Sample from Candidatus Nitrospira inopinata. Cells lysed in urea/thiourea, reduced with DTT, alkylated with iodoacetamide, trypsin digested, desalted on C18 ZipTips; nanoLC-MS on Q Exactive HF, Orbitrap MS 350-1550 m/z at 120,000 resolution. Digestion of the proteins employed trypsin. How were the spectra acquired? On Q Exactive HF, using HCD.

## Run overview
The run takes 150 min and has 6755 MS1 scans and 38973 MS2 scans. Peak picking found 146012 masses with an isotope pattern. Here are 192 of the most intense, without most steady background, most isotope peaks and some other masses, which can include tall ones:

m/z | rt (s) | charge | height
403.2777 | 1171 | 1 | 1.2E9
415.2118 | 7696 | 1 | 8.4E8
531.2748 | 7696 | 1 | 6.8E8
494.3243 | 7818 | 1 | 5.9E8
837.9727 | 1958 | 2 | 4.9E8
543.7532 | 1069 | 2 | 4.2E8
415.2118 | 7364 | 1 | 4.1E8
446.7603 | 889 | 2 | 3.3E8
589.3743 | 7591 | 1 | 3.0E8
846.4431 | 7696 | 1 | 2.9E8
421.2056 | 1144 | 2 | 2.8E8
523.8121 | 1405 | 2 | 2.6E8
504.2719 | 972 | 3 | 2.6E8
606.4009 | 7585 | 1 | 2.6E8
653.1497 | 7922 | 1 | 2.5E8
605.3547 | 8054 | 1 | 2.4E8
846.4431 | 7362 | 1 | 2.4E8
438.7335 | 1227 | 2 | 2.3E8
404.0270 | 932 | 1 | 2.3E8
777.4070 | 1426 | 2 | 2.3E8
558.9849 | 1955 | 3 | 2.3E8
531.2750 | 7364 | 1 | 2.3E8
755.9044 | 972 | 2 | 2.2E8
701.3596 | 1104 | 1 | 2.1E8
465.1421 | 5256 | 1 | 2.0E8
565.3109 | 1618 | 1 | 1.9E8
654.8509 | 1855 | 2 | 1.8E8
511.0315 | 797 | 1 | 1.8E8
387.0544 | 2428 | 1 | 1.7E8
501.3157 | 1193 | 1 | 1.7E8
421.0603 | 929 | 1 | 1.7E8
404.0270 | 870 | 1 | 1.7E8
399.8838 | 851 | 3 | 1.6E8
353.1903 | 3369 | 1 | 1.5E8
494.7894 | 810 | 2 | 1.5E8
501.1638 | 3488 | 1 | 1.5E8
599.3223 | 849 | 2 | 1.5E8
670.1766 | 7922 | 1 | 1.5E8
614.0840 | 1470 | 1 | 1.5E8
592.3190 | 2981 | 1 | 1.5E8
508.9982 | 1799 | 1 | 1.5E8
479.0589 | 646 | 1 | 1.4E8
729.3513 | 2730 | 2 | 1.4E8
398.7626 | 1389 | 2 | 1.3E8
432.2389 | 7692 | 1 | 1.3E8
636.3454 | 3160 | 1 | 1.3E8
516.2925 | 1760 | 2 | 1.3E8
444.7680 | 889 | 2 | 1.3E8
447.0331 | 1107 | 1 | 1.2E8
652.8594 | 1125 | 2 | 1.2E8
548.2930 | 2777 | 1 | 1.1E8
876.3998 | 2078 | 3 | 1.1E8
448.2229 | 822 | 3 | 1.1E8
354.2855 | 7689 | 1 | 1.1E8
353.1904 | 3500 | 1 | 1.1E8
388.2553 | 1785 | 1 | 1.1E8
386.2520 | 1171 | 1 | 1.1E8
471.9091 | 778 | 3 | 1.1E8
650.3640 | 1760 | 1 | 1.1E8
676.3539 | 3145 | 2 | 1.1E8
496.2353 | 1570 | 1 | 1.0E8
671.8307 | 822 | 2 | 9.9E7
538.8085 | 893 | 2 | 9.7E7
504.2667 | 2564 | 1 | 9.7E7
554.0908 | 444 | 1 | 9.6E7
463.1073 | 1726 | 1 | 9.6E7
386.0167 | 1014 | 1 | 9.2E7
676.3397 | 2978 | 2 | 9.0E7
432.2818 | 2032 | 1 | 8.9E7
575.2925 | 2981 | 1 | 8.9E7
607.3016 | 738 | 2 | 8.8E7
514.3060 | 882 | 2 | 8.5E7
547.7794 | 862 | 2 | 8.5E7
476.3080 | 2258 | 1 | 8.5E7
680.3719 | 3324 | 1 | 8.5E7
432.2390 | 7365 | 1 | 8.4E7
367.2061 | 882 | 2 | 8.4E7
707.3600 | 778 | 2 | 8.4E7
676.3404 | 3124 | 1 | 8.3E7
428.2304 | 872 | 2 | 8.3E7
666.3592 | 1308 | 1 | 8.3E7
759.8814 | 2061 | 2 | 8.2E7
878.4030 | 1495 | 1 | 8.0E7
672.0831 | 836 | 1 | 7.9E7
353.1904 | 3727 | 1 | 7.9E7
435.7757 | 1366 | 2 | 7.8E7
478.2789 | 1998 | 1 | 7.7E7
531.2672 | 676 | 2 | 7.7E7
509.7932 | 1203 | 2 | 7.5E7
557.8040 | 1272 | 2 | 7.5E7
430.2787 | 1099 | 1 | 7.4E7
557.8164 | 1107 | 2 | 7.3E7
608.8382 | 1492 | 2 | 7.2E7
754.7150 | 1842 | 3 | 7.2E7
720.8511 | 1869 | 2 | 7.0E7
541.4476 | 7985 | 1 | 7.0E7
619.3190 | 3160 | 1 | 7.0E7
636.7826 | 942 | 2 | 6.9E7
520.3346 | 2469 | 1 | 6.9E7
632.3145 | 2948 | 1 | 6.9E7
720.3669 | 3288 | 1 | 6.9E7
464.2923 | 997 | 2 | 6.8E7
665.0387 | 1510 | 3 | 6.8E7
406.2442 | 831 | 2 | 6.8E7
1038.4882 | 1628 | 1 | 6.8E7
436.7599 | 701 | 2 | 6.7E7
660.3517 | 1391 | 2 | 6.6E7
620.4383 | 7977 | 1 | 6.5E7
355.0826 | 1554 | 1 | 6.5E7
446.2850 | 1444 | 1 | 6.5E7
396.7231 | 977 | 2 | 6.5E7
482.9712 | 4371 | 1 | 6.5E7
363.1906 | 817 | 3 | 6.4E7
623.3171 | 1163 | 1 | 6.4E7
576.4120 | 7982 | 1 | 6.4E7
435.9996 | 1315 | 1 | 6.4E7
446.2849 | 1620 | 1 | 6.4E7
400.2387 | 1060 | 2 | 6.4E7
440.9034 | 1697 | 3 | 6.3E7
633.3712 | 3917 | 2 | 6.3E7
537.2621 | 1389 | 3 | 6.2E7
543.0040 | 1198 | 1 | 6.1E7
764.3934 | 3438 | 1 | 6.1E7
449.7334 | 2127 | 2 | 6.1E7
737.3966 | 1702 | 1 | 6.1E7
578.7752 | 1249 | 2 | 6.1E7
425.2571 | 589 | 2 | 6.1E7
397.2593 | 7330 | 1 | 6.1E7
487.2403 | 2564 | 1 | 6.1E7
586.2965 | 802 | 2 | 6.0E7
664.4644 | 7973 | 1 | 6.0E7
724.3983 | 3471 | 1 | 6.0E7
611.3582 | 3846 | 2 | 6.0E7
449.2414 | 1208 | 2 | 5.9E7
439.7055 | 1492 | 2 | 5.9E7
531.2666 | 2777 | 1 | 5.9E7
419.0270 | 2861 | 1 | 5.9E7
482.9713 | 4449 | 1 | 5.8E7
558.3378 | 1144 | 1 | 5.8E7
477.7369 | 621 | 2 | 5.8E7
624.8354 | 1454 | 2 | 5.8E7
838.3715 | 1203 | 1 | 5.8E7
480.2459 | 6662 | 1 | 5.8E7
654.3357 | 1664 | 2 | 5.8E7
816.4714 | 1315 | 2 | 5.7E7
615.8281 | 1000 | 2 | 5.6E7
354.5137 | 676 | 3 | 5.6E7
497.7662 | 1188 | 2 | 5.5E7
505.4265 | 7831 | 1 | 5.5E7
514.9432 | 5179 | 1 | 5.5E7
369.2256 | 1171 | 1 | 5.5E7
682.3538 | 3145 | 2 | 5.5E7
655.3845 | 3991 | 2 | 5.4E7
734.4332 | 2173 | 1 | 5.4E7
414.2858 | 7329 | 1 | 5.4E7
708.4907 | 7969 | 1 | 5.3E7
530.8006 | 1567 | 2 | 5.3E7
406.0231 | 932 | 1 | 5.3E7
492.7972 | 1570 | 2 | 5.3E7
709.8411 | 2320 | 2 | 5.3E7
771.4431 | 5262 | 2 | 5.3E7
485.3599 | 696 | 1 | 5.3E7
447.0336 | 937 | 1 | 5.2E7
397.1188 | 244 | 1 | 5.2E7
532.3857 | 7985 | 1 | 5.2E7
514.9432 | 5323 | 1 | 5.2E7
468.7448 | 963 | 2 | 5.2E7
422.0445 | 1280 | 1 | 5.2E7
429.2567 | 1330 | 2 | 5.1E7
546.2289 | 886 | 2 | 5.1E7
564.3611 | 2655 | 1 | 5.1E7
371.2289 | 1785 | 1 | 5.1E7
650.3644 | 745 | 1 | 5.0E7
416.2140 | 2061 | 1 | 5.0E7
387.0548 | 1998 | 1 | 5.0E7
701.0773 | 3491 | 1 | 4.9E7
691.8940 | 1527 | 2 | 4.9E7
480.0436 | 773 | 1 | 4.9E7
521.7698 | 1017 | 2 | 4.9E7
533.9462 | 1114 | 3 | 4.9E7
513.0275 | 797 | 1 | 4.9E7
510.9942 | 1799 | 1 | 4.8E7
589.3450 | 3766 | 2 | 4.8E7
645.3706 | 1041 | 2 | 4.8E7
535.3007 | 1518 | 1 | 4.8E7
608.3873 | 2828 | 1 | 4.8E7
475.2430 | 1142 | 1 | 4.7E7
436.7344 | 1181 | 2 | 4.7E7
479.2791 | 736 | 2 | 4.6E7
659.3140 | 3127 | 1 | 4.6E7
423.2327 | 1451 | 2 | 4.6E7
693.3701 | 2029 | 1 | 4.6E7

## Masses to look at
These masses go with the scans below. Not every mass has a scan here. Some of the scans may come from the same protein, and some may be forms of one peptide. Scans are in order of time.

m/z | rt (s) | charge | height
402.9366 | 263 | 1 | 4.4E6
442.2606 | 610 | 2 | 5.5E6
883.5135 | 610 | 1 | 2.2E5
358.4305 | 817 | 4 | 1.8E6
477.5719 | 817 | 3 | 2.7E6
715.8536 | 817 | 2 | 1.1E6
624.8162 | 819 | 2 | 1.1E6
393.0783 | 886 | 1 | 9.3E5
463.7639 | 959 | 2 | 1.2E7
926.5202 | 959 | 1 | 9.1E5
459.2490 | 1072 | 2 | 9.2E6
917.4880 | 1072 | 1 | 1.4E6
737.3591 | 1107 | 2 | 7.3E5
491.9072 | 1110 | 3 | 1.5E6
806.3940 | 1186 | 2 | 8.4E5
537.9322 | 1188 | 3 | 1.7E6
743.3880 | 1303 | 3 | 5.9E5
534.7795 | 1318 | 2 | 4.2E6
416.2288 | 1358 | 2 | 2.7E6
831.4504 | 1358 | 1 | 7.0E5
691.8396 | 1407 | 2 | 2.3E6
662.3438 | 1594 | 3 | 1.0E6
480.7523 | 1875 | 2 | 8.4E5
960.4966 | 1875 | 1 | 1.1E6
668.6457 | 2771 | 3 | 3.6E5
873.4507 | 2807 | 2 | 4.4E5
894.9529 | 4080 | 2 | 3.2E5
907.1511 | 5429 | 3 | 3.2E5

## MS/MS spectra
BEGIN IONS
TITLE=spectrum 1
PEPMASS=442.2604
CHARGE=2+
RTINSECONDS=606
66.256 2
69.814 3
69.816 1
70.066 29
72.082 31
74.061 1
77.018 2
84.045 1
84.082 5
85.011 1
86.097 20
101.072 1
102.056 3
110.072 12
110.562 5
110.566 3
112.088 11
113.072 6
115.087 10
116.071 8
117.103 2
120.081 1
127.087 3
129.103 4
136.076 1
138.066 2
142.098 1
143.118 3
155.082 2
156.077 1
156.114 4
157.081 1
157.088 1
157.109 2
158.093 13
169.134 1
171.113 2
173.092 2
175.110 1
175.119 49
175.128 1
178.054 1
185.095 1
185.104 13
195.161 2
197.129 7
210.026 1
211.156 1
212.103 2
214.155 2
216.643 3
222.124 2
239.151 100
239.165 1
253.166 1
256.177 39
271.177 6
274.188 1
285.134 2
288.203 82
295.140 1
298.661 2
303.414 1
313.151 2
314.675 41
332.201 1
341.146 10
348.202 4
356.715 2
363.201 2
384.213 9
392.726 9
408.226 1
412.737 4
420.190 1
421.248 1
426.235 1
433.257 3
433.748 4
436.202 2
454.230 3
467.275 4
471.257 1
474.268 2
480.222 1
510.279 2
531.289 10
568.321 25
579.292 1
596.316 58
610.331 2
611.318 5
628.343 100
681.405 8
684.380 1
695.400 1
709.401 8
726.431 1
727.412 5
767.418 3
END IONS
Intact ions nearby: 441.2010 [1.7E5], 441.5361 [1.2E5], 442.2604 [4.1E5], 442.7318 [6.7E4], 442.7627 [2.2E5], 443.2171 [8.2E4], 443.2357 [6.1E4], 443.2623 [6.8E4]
What each peak is: 70.066 immonium P | 72.082 immonium V | 84.045 immonium E-H2O | 86.097 immonium L/I | 102.056 immonium E | 112.088 immonium R-NH3 | 127.087 internal PG-CO | 155.082 internal PG | 157.109 y(1)-H2O+ | 158.093 y(1)-NH3+ | 175.119 y(1)+ | 212.103 internal PGG | 239.151 b(2)-NH3+ | 256.177 b(2)+ | 271.177 y(2)-NH3+ | 288.203 y(2)+ | 298.661 b(6)++ | 314.675 y(6)++ | 341.146 internal PGGE | 384.213 y(7)-NH3++ | 392.726 y(7)++ | 433.257 parent-H2O++ | 433.748 parent-NH3++ | 454.230 internal PGGEL | 467.275 b(5)+ | 474.268 y(4)+ | 531.289 y(5)+ | 568.321 a(6)+ | 579.292 b(6)-NH3+ | 596.316 b(6)+ | 610.331 y(6)-H2O+ | 611.318 y(6)-NH3+ | 628.343 y(6)+ | 681.405 a(7)+ | 709.401 b(7)+ | 767.418 y(7)-NH3+
Proposed peptide: VRPGGELR (confidence 99%)
Source protein: Multicopper oxidase (NITINOP_1014, A0A0S4KPR2, Candidatus Nitrospira)

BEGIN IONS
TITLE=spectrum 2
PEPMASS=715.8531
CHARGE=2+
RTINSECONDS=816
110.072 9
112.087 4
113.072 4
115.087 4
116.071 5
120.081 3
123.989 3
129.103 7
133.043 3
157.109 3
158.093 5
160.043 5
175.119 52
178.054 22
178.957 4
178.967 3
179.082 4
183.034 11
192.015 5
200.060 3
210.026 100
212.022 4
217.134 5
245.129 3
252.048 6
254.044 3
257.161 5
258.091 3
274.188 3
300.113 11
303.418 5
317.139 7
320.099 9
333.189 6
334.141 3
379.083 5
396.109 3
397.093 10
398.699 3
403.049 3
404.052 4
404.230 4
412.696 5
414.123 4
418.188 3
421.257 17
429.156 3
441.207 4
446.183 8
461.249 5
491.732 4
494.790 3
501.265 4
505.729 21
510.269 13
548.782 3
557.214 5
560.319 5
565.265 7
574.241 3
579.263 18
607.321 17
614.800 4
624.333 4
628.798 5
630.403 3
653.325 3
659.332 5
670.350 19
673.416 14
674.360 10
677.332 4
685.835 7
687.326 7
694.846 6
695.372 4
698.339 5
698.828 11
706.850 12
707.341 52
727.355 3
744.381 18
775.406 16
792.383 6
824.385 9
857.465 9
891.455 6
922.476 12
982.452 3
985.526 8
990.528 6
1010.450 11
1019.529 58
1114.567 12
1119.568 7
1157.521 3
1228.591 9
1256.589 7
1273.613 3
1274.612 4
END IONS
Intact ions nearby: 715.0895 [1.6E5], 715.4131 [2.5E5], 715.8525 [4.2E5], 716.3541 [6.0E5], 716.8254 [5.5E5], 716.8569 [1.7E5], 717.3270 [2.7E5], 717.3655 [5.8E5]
What each peak is: 110.072 immonium H | 112.087 immonium R-NH3 | 120.081 immonium F | 133.043 a(1)+ | 157.109 y(1)-H2O+ | 158.093 y(1)-NH3+ | 175.119 y(1)+ | 257.161 y(2)-NH3+ | 274.188 y(2)+ | 300.113 b(2)-NH3+ | 317.139 b(2)+ | 334.141 internal GEF | 404.230 y(3)-NH3+ | 412.696 b(6)++ | 418.188 a(3)+ | 421.257 y(3)+ | 429.156 b(3)-NH3+ | 441.207 b(7)++ | 446.183 b(3)+ | 505.729 b(8)++ | 548.782 y(9)-H2O++ | 557.214 b(4)-NH3+ | 574.241 b(4)+ | 579.263 b(9)++ | 607.321 y(5)+ | 628.798 b(10)++ | 659.332 a(5)+ | 687.326 b(5)+ | 706.850 parent-H2O++ | 707.341 parent-NH3++ | 727.355 y(6)-NH3+ | 744.381 y(6)+ | 824.385 b(6)+ | 857.465 y(7)+ | 982.452 a(8)+ | 985.526 y(8)+ | 1010.450 b(8)+ | 1114.567 y(9)+ | 1157.521 b(9)+ | 1228.591 a(10)+ | 1256.589 b(10)+
Proposed peptide: C(cam)REQLHGEFVR (confidence 99%)
Source protein: Multicopper oxidase (NITINOP_1014, A0A0S4KPR2, Candidatus Nitrospira)

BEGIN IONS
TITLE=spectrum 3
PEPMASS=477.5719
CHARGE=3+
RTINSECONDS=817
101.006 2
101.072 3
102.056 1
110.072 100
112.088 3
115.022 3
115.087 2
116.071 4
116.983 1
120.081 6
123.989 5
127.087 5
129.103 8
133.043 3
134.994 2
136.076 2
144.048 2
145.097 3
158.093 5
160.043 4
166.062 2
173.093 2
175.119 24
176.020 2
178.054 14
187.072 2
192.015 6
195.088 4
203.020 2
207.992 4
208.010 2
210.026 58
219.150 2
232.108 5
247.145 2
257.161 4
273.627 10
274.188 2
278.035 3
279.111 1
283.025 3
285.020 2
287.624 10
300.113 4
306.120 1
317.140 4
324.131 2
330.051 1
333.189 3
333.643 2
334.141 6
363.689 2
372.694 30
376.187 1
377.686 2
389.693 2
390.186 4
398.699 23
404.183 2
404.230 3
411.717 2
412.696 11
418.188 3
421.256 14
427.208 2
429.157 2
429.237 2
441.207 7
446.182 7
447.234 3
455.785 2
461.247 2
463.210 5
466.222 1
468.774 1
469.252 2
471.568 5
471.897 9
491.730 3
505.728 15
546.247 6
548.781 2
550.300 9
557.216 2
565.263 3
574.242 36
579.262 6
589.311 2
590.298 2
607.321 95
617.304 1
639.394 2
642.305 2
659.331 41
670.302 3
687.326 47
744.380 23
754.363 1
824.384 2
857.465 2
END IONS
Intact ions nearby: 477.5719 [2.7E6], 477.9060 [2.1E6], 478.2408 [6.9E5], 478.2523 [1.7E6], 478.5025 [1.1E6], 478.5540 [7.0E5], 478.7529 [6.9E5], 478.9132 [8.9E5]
Same neutral mass as scan 2, in a different charge state and at about the same time. Shared peaks include scan 2's b(8)++, b(9)++, y(1)+, y(2)+, y(3)+, y(5)+, y(6)+ and y(7)+.
What each peak is: 101.072 immonium Q | 102.056 immonium E | 110.072 immonium H | 112.088 immonium R-NH3 | 120.081 immonium F | 133.043 a(1)+ | 158.093 y(1)-NH3+ | 175.119 y(1)+ | 187.072 internal GE | 195.088 internal HG | 219.150 internal FV-CO | 247.145 internal FV | 257.161 y(2)-NH3+ | 274.188 y(2)+ | 279.111 b(4)-NH3++ | 287.624 b(4)++ | 300.113 b(2)-NH3+ | 306.120 internal HGE-H2O | 317.140 b(2)+ | 324.131 internal HGE | 334.141 internal GEF | 363.689 y(6)-H2O++ | 372.694 y(6)++ | 376.187 internal EFV | 404.183 b(6)-NH3++ | 404.230 y(3)-NH3+ | 412.696 b(6)++ | 418.188 a(3)+ | 421.256 y(3)+ | 429.157 b(3)-NH3+ | 429.237 y(7)++ | 441.207 b(7)++ | 446.182 b(3)+ | 471.568 parent-H2O+++ | 471.897 parent-NH3+++ | 505.728 b(8)++ | 546.247 a(4)+ | 548.781 y(9)-H2O++ | 550.300 y(4)+ | 557.216 b(4)-NH3+ | 574.242 b(4)+ | 579.262 b(9)++ | 589.311 y(5)-H2O+ | 590.298 y(5)-NH3+ | 607.321 y(5)+ | 659.331 a(5)+ | 670.302 b(5)-NH3+ | 687.326 b(5)+ | 744.380 y(6)+ | 824.384 b(6)+ | 857.465 y(7)+
Proposed peptide: C(cam)REQLHGEFVR (confidence 99%)
Source protein: Multicopper oxidase (NITINOP_1014, A0A0S4KPR2, Candidatus Nitrospira)

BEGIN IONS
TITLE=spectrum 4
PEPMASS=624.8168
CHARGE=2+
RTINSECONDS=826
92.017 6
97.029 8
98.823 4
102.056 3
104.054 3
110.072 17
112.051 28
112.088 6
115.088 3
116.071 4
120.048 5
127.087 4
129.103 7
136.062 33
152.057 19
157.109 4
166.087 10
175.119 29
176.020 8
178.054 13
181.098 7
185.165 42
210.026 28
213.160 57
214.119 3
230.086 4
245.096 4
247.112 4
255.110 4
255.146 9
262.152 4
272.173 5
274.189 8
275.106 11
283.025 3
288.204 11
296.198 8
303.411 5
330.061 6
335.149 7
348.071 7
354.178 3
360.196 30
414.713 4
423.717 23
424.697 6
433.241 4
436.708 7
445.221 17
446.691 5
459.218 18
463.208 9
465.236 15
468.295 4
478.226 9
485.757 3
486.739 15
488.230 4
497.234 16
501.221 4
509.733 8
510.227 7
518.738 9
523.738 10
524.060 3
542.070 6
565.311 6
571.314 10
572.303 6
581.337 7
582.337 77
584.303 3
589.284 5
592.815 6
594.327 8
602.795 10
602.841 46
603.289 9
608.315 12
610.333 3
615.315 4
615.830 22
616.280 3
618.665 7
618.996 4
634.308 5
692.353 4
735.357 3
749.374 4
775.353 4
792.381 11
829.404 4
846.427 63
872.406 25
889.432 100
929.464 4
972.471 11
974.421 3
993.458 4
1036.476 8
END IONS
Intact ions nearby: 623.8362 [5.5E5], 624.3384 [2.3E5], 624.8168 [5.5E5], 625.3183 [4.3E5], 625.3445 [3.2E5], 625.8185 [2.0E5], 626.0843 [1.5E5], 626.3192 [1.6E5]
What each peak is: 104.054 immonium M | 112.088 immonium R-NH3 | 157.109 y(1)-H2O+ | 175.119 y(1)+ | 185.165 a(2)+ | 213.160 b(2)+ | 296.198 b(3)-CH4SO+ | 335.149 y(2)+ | 360.196 b(3)+ | 436.708 y(7)-NH3++ | 445.221 y(7)++ | 463.208 y(3)+ | 486.739 y(8)-CH4SO++ | 509.733 y(8)-H2O++ | 510.227 y(8)-NH3++ | 518.738 y(8)++ | 592.815 parent-CH4SO++ | 615.315 b(6)+ | 634.308 y(4)+ | 735.357 y(5)+ | 775.353 y(6)-NH3+ | 792.381 y(6)+ | 872.406 y(7)-NH3+ | 889.432 y(7)+ | 972.471 y(8)-CH4SO+ | 1036.476 y(8)+
Proposed peptide: LVM(ox)PGTK(carb)QC(cam)R (confidence 90%)
Source protein: Multicopper oxidase (NITINOP_1014, A0A0S4KPR2, Candidatus Nitrospira)

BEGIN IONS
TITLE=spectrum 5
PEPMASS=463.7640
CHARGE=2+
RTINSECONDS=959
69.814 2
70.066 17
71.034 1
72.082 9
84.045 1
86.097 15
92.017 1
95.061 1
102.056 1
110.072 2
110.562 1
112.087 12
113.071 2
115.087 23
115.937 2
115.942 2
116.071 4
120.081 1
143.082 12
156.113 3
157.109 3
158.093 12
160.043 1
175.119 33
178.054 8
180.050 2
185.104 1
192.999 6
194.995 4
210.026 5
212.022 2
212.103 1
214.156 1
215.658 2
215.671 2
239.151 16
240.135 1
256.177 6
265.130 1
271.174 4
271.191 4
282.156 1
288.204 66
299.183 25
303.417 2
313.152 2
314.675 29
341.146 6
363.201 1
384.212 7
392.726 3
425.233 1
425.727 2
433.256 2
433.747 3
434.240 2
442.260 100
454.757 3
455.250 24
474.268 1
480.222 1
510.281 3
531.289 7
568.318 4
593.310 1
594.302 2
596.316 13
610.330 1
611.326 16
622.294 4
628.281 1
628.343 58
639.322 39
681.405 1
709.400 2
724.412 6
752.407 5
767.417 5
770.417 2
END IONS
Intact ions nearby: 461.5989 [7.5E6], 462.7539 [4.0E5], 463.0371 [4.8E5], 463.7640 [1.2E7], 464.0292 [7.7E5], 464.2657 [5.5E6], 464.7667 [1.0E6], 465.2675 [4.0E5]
Against scan 1, the neutral mass is about 43.01 Da heavier. The peaks in common include that scan's y(1)+, y(2)+, y(4)+, y(5)+, y(6)+, y(6)++ and y(7)++. Shifted by that mass: that scan's b(2)+ to 299.183, b(5)+ to 510.281, b(6)+ to 639.322, b(7)+ to 752.407.
What each peak is: 70.066 immonium P | 72.082 immonium V | 84.045 immonium E-H2O | 86.097 immonium L/I | 102.056 immonium E | 112.087 immonium R-NH3 | 115.087 a(1)+ | 143.082 b(1)+ | 157.109 y(1)-H2O+ | 158.093 y(1)-NH3+ | 175.119 y(1)+ | 212.103 internal PGG | 271.174 y(2)-NH3+ | 271.191 a(2)+ | 282.156 b(2)-NH3+ | 288.204 y(2)+ | 299.183 b(2)+ | 314.675 y(6)++ | 341.146 internal PGGE | 384.212 y(7)-NH3++ | 392.726 y(7)++ | 454.757 parent-H2O++ | 455.250 parent-NH3++ | 474.268 y(4)+ | 510.281 b(5)+ | 531.289 y(5)+ | 610.330 y(6)-H2O+ | 611.326 a(6)+ | 622.294 b(6)-NH3+ | 628.343 y(6)+ | 639.322 b(6)+ | 724.412 a(7)+ | 752.407 b(7)+ | 767.417 y(7)-NH3+
Proposed peptide: (carb)-VRPGGELR (confidence 90%)
Source protein: Multicopper oxidase (NITINOP_1014, A0A0S4KPR2, Candidatus Nitrospira)

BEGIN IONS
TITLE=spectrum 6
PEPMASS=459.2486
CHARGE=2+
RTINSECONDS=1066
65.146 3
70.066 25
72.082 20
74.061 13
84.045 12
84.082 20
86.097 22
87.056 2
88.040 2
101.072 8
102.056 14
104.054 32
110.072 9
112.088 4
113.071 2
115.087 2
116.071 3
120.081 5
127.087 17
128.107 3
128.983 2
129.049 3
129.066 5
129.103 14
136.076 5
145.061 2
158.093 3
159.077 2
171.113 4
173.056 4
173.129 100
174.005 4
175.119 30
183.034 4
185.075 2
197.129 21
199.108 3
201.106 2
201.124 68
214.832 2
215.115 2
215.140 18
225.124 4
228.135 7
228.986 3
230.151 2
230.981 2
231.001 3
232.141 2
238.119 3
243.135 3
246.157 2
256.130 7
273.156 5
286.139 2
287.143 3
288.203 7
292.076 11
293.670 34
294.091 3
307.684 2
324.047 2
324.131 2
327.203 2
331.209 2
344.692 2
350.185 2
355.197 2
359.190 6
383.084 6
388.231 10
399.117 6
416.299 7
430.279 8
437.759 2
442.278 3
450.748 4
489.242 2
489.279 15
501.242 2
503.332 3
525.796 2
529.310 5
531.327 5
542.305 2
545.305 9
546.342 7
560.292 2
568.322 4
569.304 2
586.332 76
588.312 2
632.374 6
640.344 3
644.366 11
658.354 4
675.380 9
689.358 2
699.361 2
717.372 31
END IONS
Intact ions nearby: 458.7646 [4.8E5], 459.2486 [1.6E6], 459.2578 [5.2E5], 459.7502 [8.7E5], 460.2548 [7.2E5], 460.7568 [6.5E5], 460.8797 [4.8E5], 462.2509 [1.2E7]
What each peak is: 70.066 immonium P | 72.082 immonium V | 74.061 a(1)+ | 104.054 immonium M | 112.088 immonium R-NH3 | 158.093 y(1)-NH3+ | 159.077 internal TG | 171.113 internal PT-CO | 173.129 a(2)+ | 175.119 y(1)+ | 199.108 internal PT | 201.124 b(2)+ | 215.115 y(2)-NH3+ | 232.141 y(2)+ | 238.119 internal PTG-H2O | 256.130 internal PTG | 293.670 y(6)++ | 331.209 y(3)+ | 350.185 y(7)-H2O++ | 355.197 internal PTGV | 359.190 y(7)++ | 388.231 y(4)+ | 489.279 y(5)+ | 568.322 y(6)-H2O+ | 569.304 y(6)-NH3+ | 586.332 y(6)+ | 699.361 y(7)-H2O+ | 717.372 y(7)+
Proposed peptide: TVMPTGVGR (confidence 99%)
Source protein: Multicopper oxidase (NITINOP_1014, A0A0S4KPR2, Candidatus Nitrospira)

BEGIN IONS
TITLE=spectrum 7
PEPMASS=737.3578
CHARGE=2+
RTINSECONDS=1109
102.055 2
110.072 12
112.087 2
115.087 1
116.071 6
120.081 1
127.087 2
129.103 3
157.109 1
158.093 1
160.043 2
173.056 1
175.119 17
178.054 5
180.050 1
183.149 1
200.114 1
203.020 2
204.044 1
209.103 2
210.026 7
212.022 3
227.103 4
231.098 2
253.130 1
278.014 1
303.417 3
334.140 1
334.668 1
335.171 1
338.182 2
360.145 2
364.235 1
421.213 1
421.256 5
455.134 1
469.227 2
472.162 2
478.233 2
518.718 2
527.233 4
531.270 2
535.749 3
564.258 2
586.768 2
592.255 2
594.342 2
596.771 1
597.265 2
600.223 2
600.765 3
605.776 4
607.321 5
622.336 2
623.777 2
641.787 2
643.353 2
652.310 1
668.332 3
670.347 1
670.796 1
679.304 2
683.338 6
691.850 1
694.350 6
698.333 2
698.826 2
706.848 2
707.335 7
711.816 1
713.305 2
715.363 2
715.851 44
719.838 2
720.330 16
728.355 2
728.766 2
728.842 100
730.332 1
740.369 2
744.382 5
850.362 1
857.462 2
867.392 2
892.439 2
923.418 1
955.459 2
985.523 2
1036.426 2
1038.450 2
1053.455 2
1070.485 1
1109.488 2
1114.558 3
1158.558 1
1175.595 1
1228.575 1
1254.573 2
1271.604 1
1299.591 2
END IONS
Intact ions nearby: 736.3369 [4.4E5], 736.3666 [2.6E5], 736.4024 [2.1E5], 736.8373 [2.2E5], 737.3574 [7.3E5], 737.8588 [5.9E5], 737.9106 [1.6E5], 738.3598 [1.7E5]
Relative to scan 3, this peptide measures about 43.01 Da heavier. The peaks in common include that scan's y(1)+, y(3)+, y(5)+, y(6)+ and y(7)+. Shifted by that mass, divided by the ion's charge: that scan's b(2)+ to 360.145, b(5)+ to 730.332, b(6)+ to 867.392, b(8)++ to 527.233, b(9)++ to 600.765.
What each peak is: 102.055 immonium E | 110.072 immonium H | 112.087 immonium R-NH3 | 120.081 immonium F | 157.109 y(1)-H2O+ | 158.093 y(1)-NH3+ | 175.119 y(1)+ | 204.044 b(1)+ | 334.140 internal GEF | 360.145 b(2)+ | 421.256 y(3)+ | 472.162 b(3)-NH3+ | 518.718 b(8)-NH3++ | 527.233 b(8)++ | 592.255 b(9)-NH3++ | 600.223 b(4)-NH3+ | 600.765 b(9)++ | 607.321 y(5)+ | 641.787 b(10)-NH3++ | 713.305 b(5)-NH3+ | 728.355 parent-H2O++ | 728.842 parent-NH3++ | 730.332 b(5)+ | 744.382 y(6)+ | 850.362 b(6)-NH3+ | 857.462 y(7)+ | 867.392 b(6)+ | 985.523 y(8)+ | 1036.426 b(8)-NH3+ | 1053.455 b(8)+ | 1114.558 y(9)+ | 1271.604 a(10)+ | 1299.591 b(10)+
Proposed peptide: (carb)-C(cam)REQLHGEFVR (confidence 85%)
Source protein: Multicopper oxidase (NITINOP_1014, A0A0S4KPR2, Candidatus Nitrospira)

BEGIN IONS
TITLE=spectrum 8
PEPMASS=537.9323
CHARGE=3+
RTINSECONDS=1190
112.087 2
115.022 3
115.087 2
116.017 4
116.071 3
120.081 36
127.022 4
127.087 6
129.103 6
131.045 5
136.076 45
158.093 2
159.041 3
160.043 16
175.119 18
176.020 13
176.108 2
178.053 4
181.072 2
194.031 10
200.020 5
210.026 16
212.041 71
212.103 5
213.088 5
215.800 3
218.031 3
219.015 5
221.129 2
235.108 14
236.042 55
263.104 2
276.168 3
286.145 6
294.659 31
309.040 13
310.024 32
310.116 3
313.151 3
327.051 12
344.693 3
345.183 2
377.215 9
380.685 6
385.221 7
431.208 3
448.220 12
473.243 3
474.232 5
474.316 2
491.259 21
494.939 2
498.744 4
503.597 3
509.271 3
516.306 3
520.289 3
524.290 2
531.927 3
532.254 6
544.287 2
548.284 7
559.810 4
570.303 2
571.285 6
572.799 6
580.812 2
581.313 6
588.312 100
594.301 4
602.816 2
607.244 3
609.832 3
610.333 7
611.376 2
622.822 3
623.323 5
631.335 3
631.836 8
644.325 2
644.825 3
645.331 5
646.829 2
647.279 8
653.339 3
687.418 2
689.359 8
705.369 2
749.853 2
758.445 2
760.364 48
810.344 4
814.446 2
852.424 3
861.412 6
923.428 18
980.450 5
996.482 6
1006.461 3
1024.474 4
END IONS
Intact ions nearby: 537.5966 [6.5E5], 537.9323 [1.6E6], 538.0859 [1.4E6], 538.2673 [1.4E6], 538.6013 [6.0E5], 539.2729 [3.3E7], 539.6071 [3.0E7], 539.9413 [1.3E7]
What each peak is: 112.087 immonium R-NH3 | 136.076 immonium Y | 158.093 y(1)-NH3+ | 175.119 y(1)+ | 212.103 internal PN | 213.088 internal PD | 276.168 y(2)+ | 286.145 y(5)-NH3++ | 294.659 y(5)++ | 313.151 internal TPN | 345.183 y(6)++ | 377.215 y(3)+ | 380.685 b(6)++ | 385.221 b(3)+ | 473.243 y(4)-H2O+ | 474.232 y(4)-NH3+ | 491.259 y(4)+ | 520.289 a(4)+ | 531.927 parent-H2O+++ | 532.254 parent-NH3+++ | 548.284 b(4)+ | 570.303 y(5)-H2O+ | 571.285 y(5)-NH3+ | 588.312 y(5)+ | 645.331 b(5)+ | 689.359 y(6)+ | 749.853 y(12)++ | 760.364 b(6)+ | 852.424 y(7)+ | 923.428 b(7)+ | 996.482 a(8)+ | 1006.461 b(8)-H2O+ | 1024.474 b(8)+
Proposed peptide: LDRYPDYTPNTTR (confidence 99%)
Source protein: Multicopper oxidase (NITINOP_1014, A0A0S4KPR2, Candidatus Nitrospira)

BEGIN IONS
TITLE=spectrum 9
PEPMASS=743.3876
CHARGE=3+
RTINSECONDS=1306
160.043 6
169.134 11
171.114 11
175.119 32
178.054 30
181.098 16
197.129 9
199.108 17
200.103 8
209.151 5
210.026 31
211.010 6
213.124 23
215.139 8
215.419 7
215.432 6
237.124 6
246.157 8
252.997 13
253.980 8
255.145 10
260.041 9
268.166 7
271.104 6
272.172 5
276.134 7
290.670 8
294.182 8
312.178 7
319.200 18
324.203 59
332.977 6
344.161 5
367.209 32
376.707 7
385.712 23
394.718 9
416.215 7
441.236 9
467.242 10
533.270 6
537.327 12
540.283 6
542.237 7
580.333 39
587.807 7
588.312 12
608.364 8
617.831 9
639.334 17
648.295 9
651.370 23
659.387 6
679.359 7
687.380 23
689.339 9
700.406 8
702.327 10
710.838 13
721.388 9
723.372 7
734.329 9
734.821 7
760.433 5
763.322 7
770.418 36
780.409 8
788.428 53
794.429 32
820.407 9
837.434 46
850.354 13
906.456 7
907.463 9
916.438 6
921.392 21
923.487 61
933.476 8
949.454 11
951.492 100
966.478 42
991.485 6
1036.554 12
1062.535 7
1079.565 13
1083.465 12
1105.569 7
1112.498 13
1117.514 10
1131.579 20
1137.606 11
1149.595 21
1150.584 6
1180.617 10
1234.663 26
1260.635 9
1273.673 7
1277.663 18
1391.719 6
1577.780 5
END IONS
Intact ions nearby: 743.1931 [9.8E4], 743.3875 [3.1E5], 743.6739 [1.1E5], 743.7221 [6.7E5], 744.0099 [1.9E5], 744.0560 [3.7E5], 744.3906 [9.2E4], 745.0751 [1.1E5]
What each peak is: 171.114 internal PT-CO | 175.119 y(1)+ | 181.098 internal PT-H2O | 197.129 internal TI-H2O | 199.108 internal PT | 200.103 b(4)-NH3++ | 215.139 internal TI | 290.670 y(4)++ | 312.178 y(2)+ | 385.712 b(8)-H2O++ | 394.718 b(8)++ | 441.236 internal PTIE | 467.242 b(9)-H2O++ | 540.283 y(9)++ | 580.333 y(4)+ | 588.312 b(6)+ | 639.334 y(11)++ | 651.370 y(5)+ | 659.387 a(7)+ | 687.380 b(7)+ | 760.433 a(8)+ | 770.418 b(8)-H2O+ | 780.409 y(6)+ | 788.428 b(8)+ | 820.407 y(7)-NH3+ | 837.434 y(7)+ | 933.476 b(9)-H2O+ | 949.454 y(8)-NH3+ | 951.492 b(9)+ | 966.478 y(8)+ | 1062.535 y(9)-NH3+ | 1079.565 y(9)+ | 1131.579 b(11)-H2O+ | 1149.595 b(11)+ | 1180.617 y(10)+ | 1260.635 y(11)-NH3+ | 1277.663 y(11)+ | 1391.719 b(13)+ | 1577.780 b(15)+
Proposed peptide: SRATATVTYPTIEGEAPK(carb)HR (confidence 90%)
Source protein: Multicopper oxidase (NITINOP_1014, A0A0S4KPR2, Candidatus Nitrospira)

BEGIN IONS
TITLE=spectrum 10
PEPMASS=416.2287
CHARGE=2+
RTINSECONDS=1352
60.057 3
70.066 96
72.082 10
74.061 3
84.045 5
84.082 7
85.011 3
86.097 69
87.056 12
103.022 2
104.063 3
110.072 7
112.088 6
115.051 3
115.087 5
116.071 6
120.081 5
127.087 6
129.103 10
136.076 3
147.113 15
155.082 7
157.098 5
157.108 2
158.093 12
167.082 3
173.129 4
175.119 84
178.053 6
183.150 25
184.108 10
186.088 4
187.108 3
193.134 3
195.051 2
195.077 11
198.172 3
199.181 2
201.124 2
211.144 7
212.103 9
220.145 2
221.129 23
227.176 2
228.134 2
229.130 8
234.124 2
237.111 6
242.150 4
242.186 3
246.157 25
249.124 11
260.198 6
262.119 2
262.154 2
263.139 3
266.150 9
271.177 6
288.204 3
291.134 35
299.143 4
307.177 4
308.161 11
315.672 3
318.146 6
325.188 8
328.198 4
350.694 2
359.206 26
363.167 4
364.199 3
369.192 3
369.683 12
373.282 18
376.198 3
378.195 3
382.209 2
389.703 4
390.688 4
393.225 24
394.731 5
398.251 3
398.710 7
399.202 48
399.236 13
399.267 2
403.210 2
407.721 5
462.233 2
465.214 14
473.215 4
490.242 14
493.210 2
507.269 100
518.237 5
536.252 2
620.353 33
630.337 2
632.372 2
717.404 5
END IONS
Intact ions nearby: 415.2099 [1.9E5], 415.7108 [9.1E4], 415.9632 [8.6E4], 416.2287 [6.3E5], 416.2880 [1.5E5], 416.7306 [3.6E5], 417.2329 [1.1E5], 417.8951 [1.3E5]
What each peak is: 70.066 immonium P | 86.097 immonium L/I | 87.056 a(1)+ | 112.088 immonium R-NH3 | 120.081 immonium F | 157.108 y(1)-H2O+ | 158.093 y(1)-NH3+ | 175.119 y(1)+ | 183.150 internal PL-CO | 184.108 a(2)+ | 195.077 b(2)-NH3+ | 211.144 internal PL | 212.103 b(2)+ | 228.134 internal LN | 229.130 y(2)-NH3+ | 234.124 internal NF-CO | 246.157 y(2)+ | 262.119 internal NF | 307.177 b(3)-H2O+ | 308.161 b(3)-NH3+ | 325.188 b(3)+ | 350.694 y(6)-NH3++ | 359.206 y(6)++ | 376.198 y(3)-NH3+ | 393.225 y(3)+ | 490.242 y(4)-NH3+ | 507.269 y(4)+ | 620.353 y(5)+ | 717.404 y(6)+
Proposed peptide: NPLNFAR (confidence 99%)
Source protein: Multicopper oxidase (NITINOP_1014, A0A0S4KPR2, Candidatus Nitrospira)

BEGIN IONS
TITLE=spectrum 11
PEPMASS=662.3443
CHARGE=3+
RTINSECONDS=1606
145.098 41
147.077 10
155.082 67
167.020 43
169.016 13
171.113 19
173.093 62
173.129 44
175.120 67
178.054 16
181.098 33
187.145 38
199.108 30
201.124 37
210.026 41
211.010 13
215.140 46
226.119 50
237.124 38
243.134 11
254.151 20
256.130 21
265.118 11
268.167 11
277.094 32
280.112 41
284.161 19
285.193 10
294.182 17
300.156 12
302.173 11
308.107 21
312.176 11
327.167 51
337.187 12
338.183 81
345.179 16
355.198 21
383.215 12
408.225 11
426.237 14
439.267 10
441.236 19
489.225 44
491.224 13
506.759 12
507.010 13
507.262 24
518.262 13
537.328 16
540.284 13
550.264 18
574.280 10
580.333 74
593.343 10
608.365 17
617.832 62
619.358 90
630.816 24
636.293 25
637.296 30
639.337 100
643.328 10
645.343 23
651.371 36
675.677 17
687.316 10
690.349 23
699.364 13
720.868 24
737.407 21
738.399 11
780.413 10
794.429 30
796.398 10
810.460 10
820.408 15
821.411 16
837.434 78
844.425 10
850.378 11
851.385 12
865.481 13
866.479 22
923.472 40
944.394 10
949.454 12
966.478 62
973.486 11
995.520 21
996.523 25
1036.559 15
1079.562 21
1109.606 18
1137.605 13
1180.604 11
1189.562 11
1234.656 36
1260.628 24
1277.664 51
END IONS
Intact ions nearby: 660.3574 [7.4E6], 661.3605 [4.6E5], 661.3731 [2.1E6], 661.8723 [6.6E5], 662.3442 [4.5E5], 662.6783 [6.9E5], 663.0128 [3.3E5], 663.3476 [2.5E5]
Relative to scan 9, the neutral mass is about 243.13 Da lighter. The peaks in common include scan 9's y(6)+, y(7)+, y(8)+, y(9)+, y(9)++, y(10)+, y(11)+ and y(11)++. Shifted by that mass: that scan's b(6)+ to 345.179 (b(4)+ here).
What each peak is: 145.098 a(2)+ | 155.082 b(2)-H2O+ | 173.093 b(2)+ | 175.120 y(1)+ | 226.119 b(3)-H2O+ | 284.161 internal TVT-H2O | 300.156 internal IEG | 302.173 internal TVT | 312.176 y(2)+ | 327.167 b(4)-H2O+ | 345.179 b(4)+ | 426.237 b(5)-H2O+ | 441.236 internal PTIE | 540.284 y(9)++ | 580.333 y(4)+ | 630.816 y(11)-NH3++ | 639.337 y(11)++ | 651.371 y(5)+ | 690.349 b(7)-H2O+ | 720.868 y(12)++ | 780.413 y(6)+ | 820.408 y(7)-NH3+ | 821.411 y(7)-NH3+ isotope | 837.434 y(7)+ | 949.454 y(8)-NH3+ | 966.478 y(8)+ | 1079.562 y(9)+ | 1180.604 y(10)+ | 1260.628 y(11)-NH3+ | 1277.664 y(11)+
Proposed peptide: ATATVTYPTIEGEAPK(carb)HR (confidence 90%)
Source protein: Multicopper oxidase (NITINOP_1014, A0A0S4KPR2, Candidatus Nitrospira)

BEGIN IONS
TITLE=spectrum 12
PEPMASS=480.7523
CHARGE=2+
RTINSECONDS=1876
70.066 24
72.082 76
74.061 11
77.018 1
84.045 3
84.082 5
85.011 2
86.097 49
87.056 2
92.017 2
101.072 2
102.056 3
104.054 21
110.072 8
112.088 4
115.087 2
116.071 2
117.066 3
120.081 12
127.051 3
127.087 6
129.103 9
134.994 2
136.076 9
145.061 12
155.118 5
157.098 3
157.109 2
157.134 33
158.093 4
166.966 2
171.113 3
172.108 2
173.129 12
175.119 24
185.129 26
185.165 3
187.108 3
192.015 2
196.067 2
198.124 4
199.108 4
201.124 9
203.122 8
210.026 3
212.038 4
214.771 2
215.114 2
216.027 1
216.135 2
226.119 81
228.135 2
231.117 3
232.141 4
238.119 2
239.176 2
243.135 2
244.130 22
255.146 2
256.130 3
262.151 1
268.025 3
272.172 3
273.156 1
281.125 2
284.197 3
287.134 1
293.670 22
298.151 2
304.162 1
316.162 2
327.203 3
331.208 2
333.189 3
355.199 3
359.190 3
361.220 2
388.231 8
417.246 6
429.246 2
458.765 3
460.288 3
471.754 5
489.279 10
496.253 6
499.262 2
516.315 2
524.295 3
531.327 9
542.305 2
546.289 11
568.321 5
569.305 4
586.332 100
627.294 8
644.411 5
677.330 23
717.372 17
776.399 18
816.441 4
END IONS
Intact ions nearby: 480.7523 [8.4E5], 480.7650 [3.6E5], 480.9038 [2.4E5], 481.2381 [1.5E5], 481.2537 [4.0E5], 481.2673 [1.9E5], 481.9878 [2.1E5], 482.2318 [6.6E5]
Relative to scan 6, the neutral mass is about 43.01 Da heavier. Recurring here: that scan's y(2)+, y(3)+, y(4)+, y(5)+, y(6)+, y(6)++, y(7)+ and y(7)++. Shifted by that mass: scan 6's b(2)+ to 244.130.
What each peak is: 70.066 immonium P | 72.082 immonium V | 74.061 immonium T | 104.054 immonium M | 112.088 immonium R-NH3 | 117.066 a(1)+ | 129.103 internal GV-CO | 145.061 b(1)+ | 157.098 internal GV | 157.109 y(1)-H2O+ | 158.093 y(1)-NH3+ | 171.113 internal PT-CO | 175.119 y(1)+ | 199.108 internal PT | 203.122 internal VM-CO | 215.114 y(2)-NH3+ | 216.135 a(2)+ | 226.119 b(2)-H2O+ | 231.117 internal VM | 232.141 y(2)+ | 238.119 internal PTG-H2O | 244.130 b(2)+ | 256.130 internal PTG | 293.670 y(6)++ | 331.208 y(3)+ | 355.199 internal PTGV | 359.190 y(7)++ | 388.231 y(4)+ | 489.279 y(5)+ | 568.321 y(6)-H2O+ | 569.305 y(6)-NH3+ | 586.332 y(6)+ | 717.372 y(7)+ | 816.441 y(8)+
Proposed peptide: (carb)-TVMPTGVGR (confidence 90%)
Source protein: Multicopper oxidase (NITINOP_1014, A0A0S4KPR2, Candidatus Nitrospira)

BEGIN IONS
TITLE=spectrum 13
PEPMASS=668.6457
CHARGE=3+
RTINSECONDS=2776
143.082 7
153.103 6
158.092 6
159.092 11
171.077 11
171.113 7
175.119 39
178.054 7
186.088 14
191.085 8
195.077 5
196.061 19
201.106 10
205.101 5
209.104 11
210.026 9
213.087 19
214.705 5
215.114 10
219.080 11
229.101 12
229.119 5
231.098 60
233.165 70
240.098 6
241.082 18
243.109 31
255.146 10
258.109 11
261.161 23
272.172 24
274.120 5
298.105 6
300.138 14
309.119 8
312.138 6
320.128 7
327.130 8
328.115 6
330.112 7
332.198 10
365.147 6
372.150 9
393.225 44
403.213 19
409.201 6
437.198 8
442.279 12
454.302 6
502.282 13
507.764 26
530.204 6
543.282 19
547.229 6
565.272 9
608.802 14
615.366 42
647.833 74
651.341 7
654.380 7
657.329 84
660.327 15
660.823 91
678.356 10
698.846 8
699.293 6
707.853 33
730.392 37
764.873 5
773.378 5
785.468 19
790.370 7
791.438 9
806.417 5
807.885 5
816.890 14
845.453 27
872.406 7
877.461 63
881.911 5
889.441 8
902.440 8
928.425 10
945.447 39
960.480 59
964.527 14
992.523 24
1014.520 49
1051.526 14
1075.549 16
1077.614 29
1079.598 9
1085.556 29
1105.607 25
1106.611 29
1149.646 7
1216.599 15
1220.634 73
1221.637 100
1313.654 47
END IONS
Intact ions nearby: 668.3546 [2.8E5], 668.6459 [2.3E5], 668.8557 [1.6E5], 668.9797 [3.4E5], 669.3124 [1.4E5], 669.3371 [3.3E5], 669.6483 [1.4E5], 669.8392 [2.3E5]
What each peak is: 158.092 y(1)-NH3+ | 175.119 y(1)+ | 215.114 a(3)+ | 243.109 b(3)+ | 255.146 y(2)-NH3+ | 272.172 y(2)+ | 300.138 internal PMA | 320.128 internal SMT | 372.150 b(4)+ | 403.213 y(3)+ | 437.198 internal PMAH | 502.282 y(4)+ | 507.764 y(8)++ | 543.282 y(9)++ | 608.802 y(10)++ | 615.366 y(5)+ | 657.329 y(11)++ | 698.846 y(12)-H2O++ | 699.293 internal PMAHFD | 707.853 y(12)++ | 730.392 y(6)+ | 773.378 y(13)++ | 807.885 y(14)-H2O++ | 816.890 y(14)++ | 872.406 y(15)-H2O++ | 877.461 y(7)+ | 945.447 y(16)++ | 1014.520 y(8)+ | 1085.556 y(9)+ | 1216.599 y(10)+ | 1313.654 y(11)+
Proposed peptide: GGQESMTPMAHFDLVMPR (confidence 99%)
Source protein: Multicopper oxidase (NITINOP_1014, A0A0S4KPR2, Candidatus Nitrospira)

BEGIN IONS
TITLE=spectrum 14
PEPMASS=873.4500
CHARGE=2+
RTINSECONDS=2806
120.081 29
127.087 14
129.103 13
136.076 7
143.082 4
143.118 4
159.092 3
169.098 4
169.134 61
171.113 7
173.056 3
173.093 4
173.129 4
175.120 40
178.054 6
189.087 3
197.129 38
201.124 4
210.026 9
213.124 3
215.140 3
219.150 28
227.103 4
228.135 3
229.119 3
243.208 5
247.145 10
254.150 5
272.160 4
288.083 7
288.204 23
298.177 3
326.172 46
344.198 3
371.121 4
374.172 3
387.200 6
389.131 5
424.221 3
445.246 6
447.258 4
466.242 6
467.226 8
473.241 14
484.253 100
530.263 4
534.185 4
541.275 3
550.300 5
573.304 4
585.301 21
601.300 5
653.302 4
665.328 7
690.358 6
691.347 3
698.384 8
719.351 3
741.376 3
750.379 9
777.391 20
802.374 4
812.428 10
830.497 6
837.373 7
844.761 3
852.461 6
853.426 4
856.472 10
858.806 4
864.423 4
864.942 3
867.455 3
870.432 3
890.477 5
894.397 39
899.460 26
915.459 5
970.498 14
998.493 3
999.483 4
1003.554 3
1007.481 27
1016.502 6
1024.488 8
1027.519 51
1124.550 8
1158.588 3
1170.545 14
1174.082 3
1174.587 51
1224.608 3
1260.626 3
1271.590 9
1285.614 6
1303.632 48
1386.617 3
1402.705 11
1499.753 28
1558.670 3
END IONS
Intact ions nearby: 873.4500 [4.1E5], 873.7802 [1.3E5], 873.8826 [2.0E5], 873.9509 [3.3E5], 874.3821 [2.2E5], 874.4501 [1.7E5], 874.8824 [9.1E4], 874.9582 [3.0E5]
What each peak is: 120.081 immonium F | 169.134 internal VP-CO | 175.120 y(1)+ | 197.129 internal VP | 201.124 internal VE-CO | 215.140 internal LT | 219.150 a(2)+ | 228.135 internal NL | 229.119 internal VE | 247.145 b(2)+ | 326.172 internal PVE | 344.198 b(3)+ | 387.200 y(3)+ | 466.242 y(4)-H2O+ | 467.226 y(4)-NH3+ | 473.241 internal PVEF | 484.253 y(4)+ | 530.263 internal PVEFG | 585.301 y(5)+ | 601.300 internal PVEFGA | 698.384 y(6)+ | 741.376 y(14)-H2O++ | 750.379 y(14)++ | 812.428 y(7)+ | 864.942 parent-NH3++ | 899.460 y(8)+ | 970.498 y(9)+ | 1027.519 y(10)+ | 1174.587 y(11)+ | 1285.614 y(12)-H2O+ | 1303.632 y(12)+ | 1402.705 y(13)+ | 1499.753 y(14)+
Proposed peptide: FVPVEFGASNLTPPDR (confidence 99%)
Source protein: Multicopper oxidase (NITINOP_1014, A0A0S4KPR2, Candidatus Nitrospira)

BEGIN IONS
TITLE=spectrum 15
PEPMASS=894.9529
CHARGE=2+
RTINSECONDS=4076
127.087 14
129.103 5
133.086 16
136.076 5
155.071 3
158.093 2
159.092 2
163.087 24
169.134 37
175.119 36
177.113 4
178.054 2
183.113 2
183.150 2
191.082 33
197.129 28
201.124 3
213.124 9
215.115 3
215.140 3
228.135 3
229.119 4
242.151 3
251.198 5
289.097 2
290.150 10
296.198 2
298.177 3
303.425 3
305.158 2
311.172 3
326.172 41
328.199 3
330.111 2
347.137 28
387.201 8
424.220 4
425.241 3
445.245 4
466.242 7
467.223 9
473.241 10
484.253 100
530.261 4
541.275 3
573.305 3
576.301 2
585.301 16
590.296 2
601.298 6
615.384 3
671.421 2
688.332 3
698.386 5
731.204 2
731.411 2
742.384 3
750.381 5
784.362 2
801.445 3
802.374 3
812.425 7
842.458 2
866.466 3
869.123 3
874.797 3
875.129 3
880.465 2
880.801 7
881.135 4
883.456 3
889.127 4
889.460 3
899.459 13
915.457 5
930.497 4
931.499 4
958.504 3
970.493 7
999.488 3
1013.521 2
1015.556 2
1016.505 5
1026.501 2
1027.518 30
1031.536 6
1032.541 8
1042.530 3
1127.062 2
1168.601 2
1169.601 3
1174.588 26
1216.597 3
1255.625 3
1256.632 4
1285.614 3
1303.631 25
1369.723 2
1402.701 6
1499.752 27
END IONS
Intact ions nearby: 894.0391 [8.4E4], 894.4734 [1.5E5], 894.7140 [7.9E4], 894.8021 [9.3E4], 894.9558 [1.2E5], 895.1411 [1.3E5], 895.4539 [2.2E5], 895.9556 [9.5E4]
Compared with scan 14, this peptide measures about 43.01 Da heavier. Shared peaks include scan 14's y(6)+, y(7)+, y(8)+, y(9)+, y(10)+, y(11)+, y(12)+ and y(14)++. Moved by the same mass: scan 14's b(2)+ to 290.150, b(3)+ to 387.201.
What each peak is: 158.093 y(1)-NH3+ | 163.087 a(1)+ | 169.134 internal VP-CO | 175.119 y(1)+ | 191.082 b(1)+ | 197.129 internal VP | 201.124 internal VE-CO | 215.140 internal LT | 228.135 internal NL | 229.119 internal VE | 290.150 b(2)+ | 296.198 internal VPV | 326.172 internal PVE | 387.201 b(3)+ | 425.241 internal VPVE | 466.242 y(4)-H2O+ | 467.223 y(4)-NH3+ | 473.241 internal PVEF | 484.253 y(4)+ | 530.261 internal PVEFG | 585.301 y(5)+ | 601.298 internal PVEFGA | 698.386 y(6)+ | 750.381 y(14)++ | 812.425 y(7)+ | 899.459 y(8)+ | 970.493 y(9)+ | 1027.518 y(10)+ | 1174.588 y(11)+ | 1285.614 y(12)-H2O+ | 1303.631 y(12)+ | 1402.701 b(13)+ | 1499.752 b(14)+
Proposed peptide: (carb)-FVPVEFGASNLTPPDR (confidence 90%)
Source protein: Multicopper oxidase (NITINOP_1014, A0A0S4KPR2, Candidatus Nitrospira)

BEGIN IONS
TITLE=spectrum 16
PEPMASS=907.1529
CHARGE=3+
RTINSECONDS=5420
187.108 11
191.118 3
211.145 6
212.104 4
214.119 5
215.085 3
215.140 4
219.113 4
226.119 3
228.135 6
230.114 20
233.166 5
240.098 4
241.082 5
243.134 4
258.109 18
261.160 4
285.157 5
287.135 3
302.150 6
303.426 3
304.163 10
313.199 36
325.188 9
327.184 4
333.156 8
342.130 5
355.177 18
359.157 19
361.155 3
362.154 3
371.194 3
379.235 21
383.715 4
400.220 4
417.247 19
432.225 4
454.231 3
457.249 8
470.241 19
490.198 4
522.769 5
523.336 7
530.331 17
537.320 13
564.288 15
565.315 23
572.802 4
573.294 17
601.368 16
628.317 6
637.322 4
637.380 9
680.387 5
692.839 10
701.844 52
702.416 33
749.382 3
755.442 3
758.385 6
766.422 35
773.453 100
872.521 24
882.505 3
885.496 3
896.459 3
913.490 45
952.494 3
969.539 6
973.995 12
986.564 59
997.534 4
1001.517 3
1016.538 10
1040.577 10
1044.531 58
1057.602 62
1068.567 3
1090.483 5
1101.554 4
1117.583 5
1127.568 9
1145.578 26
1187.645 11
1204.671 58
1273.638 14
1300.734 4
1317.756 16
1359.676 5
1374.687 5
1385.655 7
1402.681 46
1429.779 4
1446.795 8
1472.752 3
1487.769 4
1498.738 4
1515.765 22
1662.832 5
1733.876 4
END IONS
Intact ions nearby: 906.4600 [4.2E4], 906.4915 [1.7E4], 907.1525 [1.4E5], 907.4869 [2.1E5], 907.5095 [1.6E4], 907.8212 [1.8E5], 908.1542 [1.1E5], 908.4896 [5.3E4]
What each peak is: 191.118 internal FA-CO | 211.145 internal PL | 212.104 internal TQ-H2O | 214.119 internal NV | 215.140 internal EL-CO | 219.113 internal FA | 228.135 internal LN | 230.114 internal TQ | 233.166 internal LF-CO | 240.098 internal QE-H2O | 243.134 internal EL | 258.109 internal QE | 261.160 internal LF | 285.157 internal ANV | 287.135 y(2)-NH3+ | 304.163 y(2)+ | 313.199 b(2)+ | 325.188 internal PLN | 333.156 internal FAN | 359.157 internal TQE | 361.155 internal MTQ | 371.194 internal QEL | 383.715 b(6)++ | 400.220 y(3)-NH3+ | 417.247 y(3)+ | 432.225 internal FANV | 454.231 internal PLNE | 457.249 b(7)++ | 490.198 internal MTQE | 522.769 b(8)++ | 523.336 b(4)+ | 530.331 y(4)+ | 564.288 b(9)-H2O++ | 573.294 b(9)++ | 601.368 y(5)+ | 628.317 b(10)-H2O++ | 637.322 b(10)++ | 637.380 b(5)+ | 692.839 b(11)-H2O++ | 701.844 b(11)++ | 702.416 y(6)+ | 755.442 y(7)-H2O+ | 758.385 b(12)++ | 766.422 b(6)+ | 773.453 y(7)+ | 872.521 y(8)+ | 885.496 a(7)+ | 896.459 b(7)-NH3+ | 913.490 b(7)+ | 969.539 y(9)-NH3+ | 973.995 b(16)++ | 986.564 y(9)+ | 1016.538 a(8)+ | 1040.577 y(10)-NH3+ | 1044.531 b(8)+ | 1057.602 y(10)+ | 1117.583 a(9)+ | 1127.568 b(9)-H2O+ | 1145.578 b(9)+ | 1187.645 y(11)-NH3+ | 1204.671 y(11)+ | 1273.638 b(10)+ | 1300.734 y(12)-NH3+ | 1317.756 y(12)+ | 1374.687 a(11)+ | 1385.655 b(11)-NH3+ | 1402.681 b(11)+ | 1429.779 y(13)-NH3+ | 1446.795 y(13)+ | 1487.769 a(12)+ | 1498.738 b(12)-NH3+ | 1515.765 b(12)+ | 1662.832 b(13)+ | 1733.876 b(14)+
Proposed peptide: (carb)-LRPLNEFMTQELFANVATAILER (confidence 75%)
Source protein: Multicopper oxidase (NITINOP_1014, A0A0S4KPR2, Candidatus Nitrospira), if the peptide is right

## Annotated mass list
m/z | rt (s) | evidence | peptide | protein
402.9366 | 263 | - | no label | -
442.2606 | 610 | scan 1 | VRPGGELR | Multicopper oxidase (A0A0S4KPR2)
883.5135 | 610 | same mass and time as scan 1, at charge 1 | VRPGGELR | Multicopper oxidase (A0A0S4KPR2)
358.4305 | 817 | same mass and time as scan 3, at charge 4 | C(cam)REQLHGEFVR | Multicopper oxidase (A0A0S4KPR2)
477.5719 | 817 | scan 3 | C(cam)REQLHGEFVR | Multicopper oxidase (A0A0S4KPR2)
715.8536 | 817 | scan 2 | C(cam)REQLHGEFVR | Multicopper oxidase (A0A0S4KPR2)
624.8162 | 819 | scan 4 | LVM(ox)PGTK(carb)QC(cam)R | Multicopper oxidase (A0A0S4KPR2)
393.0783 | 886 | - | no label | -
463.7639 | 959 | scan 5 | (carb)-VRPGGELR | Multicopper oxidase (A0A0S4KPR2)
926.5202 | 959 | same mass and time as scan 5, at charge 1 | (carb)-VRPGGELR | Multicopper oxidase (A0A0S4KPR2)
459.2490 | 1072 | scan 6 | TVMPTGVGR | Multicopper oxidase (A0A0S4KPR2)
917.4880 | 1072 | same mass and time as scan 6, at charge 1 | TVMPTGVGR | Multicopper oxidase (A0A0S4KPR2)
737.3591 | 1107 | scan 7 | (carb)-C(cam)REQLHGEFVR | Multicopper oxidase (A0A0S4KPR2)
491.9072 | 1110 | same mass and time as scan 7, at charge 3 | (carb)-C(cam)REQLHGEFVR | Multicopper oxidase (A0A0S4KPR2)
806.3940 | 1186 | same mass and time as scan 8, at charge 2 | LDRYPDYTPNTTR | Multicopper oxidase (A0A0S4KPR2)
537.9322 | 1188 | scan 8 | LDRYPDYTPNTTR | Multicopper oxidase (A0A0S4KPR2)
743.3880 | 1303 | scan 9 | SRATATVTYPTIEGEAPK(carb)HR | Multicopper oxidase (A0A0S4KPR2)
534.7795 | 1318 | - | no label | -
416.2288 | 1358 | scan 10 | NPLNFAR | Multicopper oxidase (A0A0S4KPR2)
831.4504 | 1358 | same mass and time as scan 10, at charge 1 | NPLNFAR | Multicopper oxidase (A0A0S4KPR2)
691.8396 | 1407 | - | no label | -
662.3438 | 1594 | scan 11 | ATATVTYPTIEGEAPK(carb)HR | Multicopper oxidase (A0A0S4KPR2)
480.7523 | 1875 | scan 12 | (carb)-TVMPTGVGR | Multicopper oxidase (A0A0S4KPR2)
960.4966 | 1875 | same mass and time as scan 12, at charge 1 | (carb)-TVMPTGVGR | Multicopper oxidase (A0A0S4KPR2)
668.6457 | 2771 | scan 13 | GGQESMTPMAHFDLVMPR | Multicopper oxidase (A0A0S4KPR2)
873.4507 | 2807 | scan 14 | FVPVEFGASNLTPPDR | Multicopper oxidase (A0A0S4KPR2)
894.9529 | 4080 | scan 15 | (carb)-FVPVEFGASNLTPPDR | Multicopper oxidase (A0A0S4KPR2)
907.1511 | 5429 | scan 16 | (carb)-LRPLNEFMTQELFANVATAILER (uncertain) | Multicopper oxidase (A0A0S4KPR2), if the peptide is right

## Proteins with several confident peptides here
- Scans 1, 2, 3, 4, 5, 6, 7, 8, 9, 10, 11, 12, 13, 14 and 15: 10 peptides of Multicopper oxidase (NITINOP_1014, A0A0S4KPR2, Candidatus Nitrospira). These scans cover residues 1887-1897, 1940-1978, 2019-2038, 2153-2160, 2163-2171 and 2216-2240 of its 2288 residues. Scan 16 may belong here too.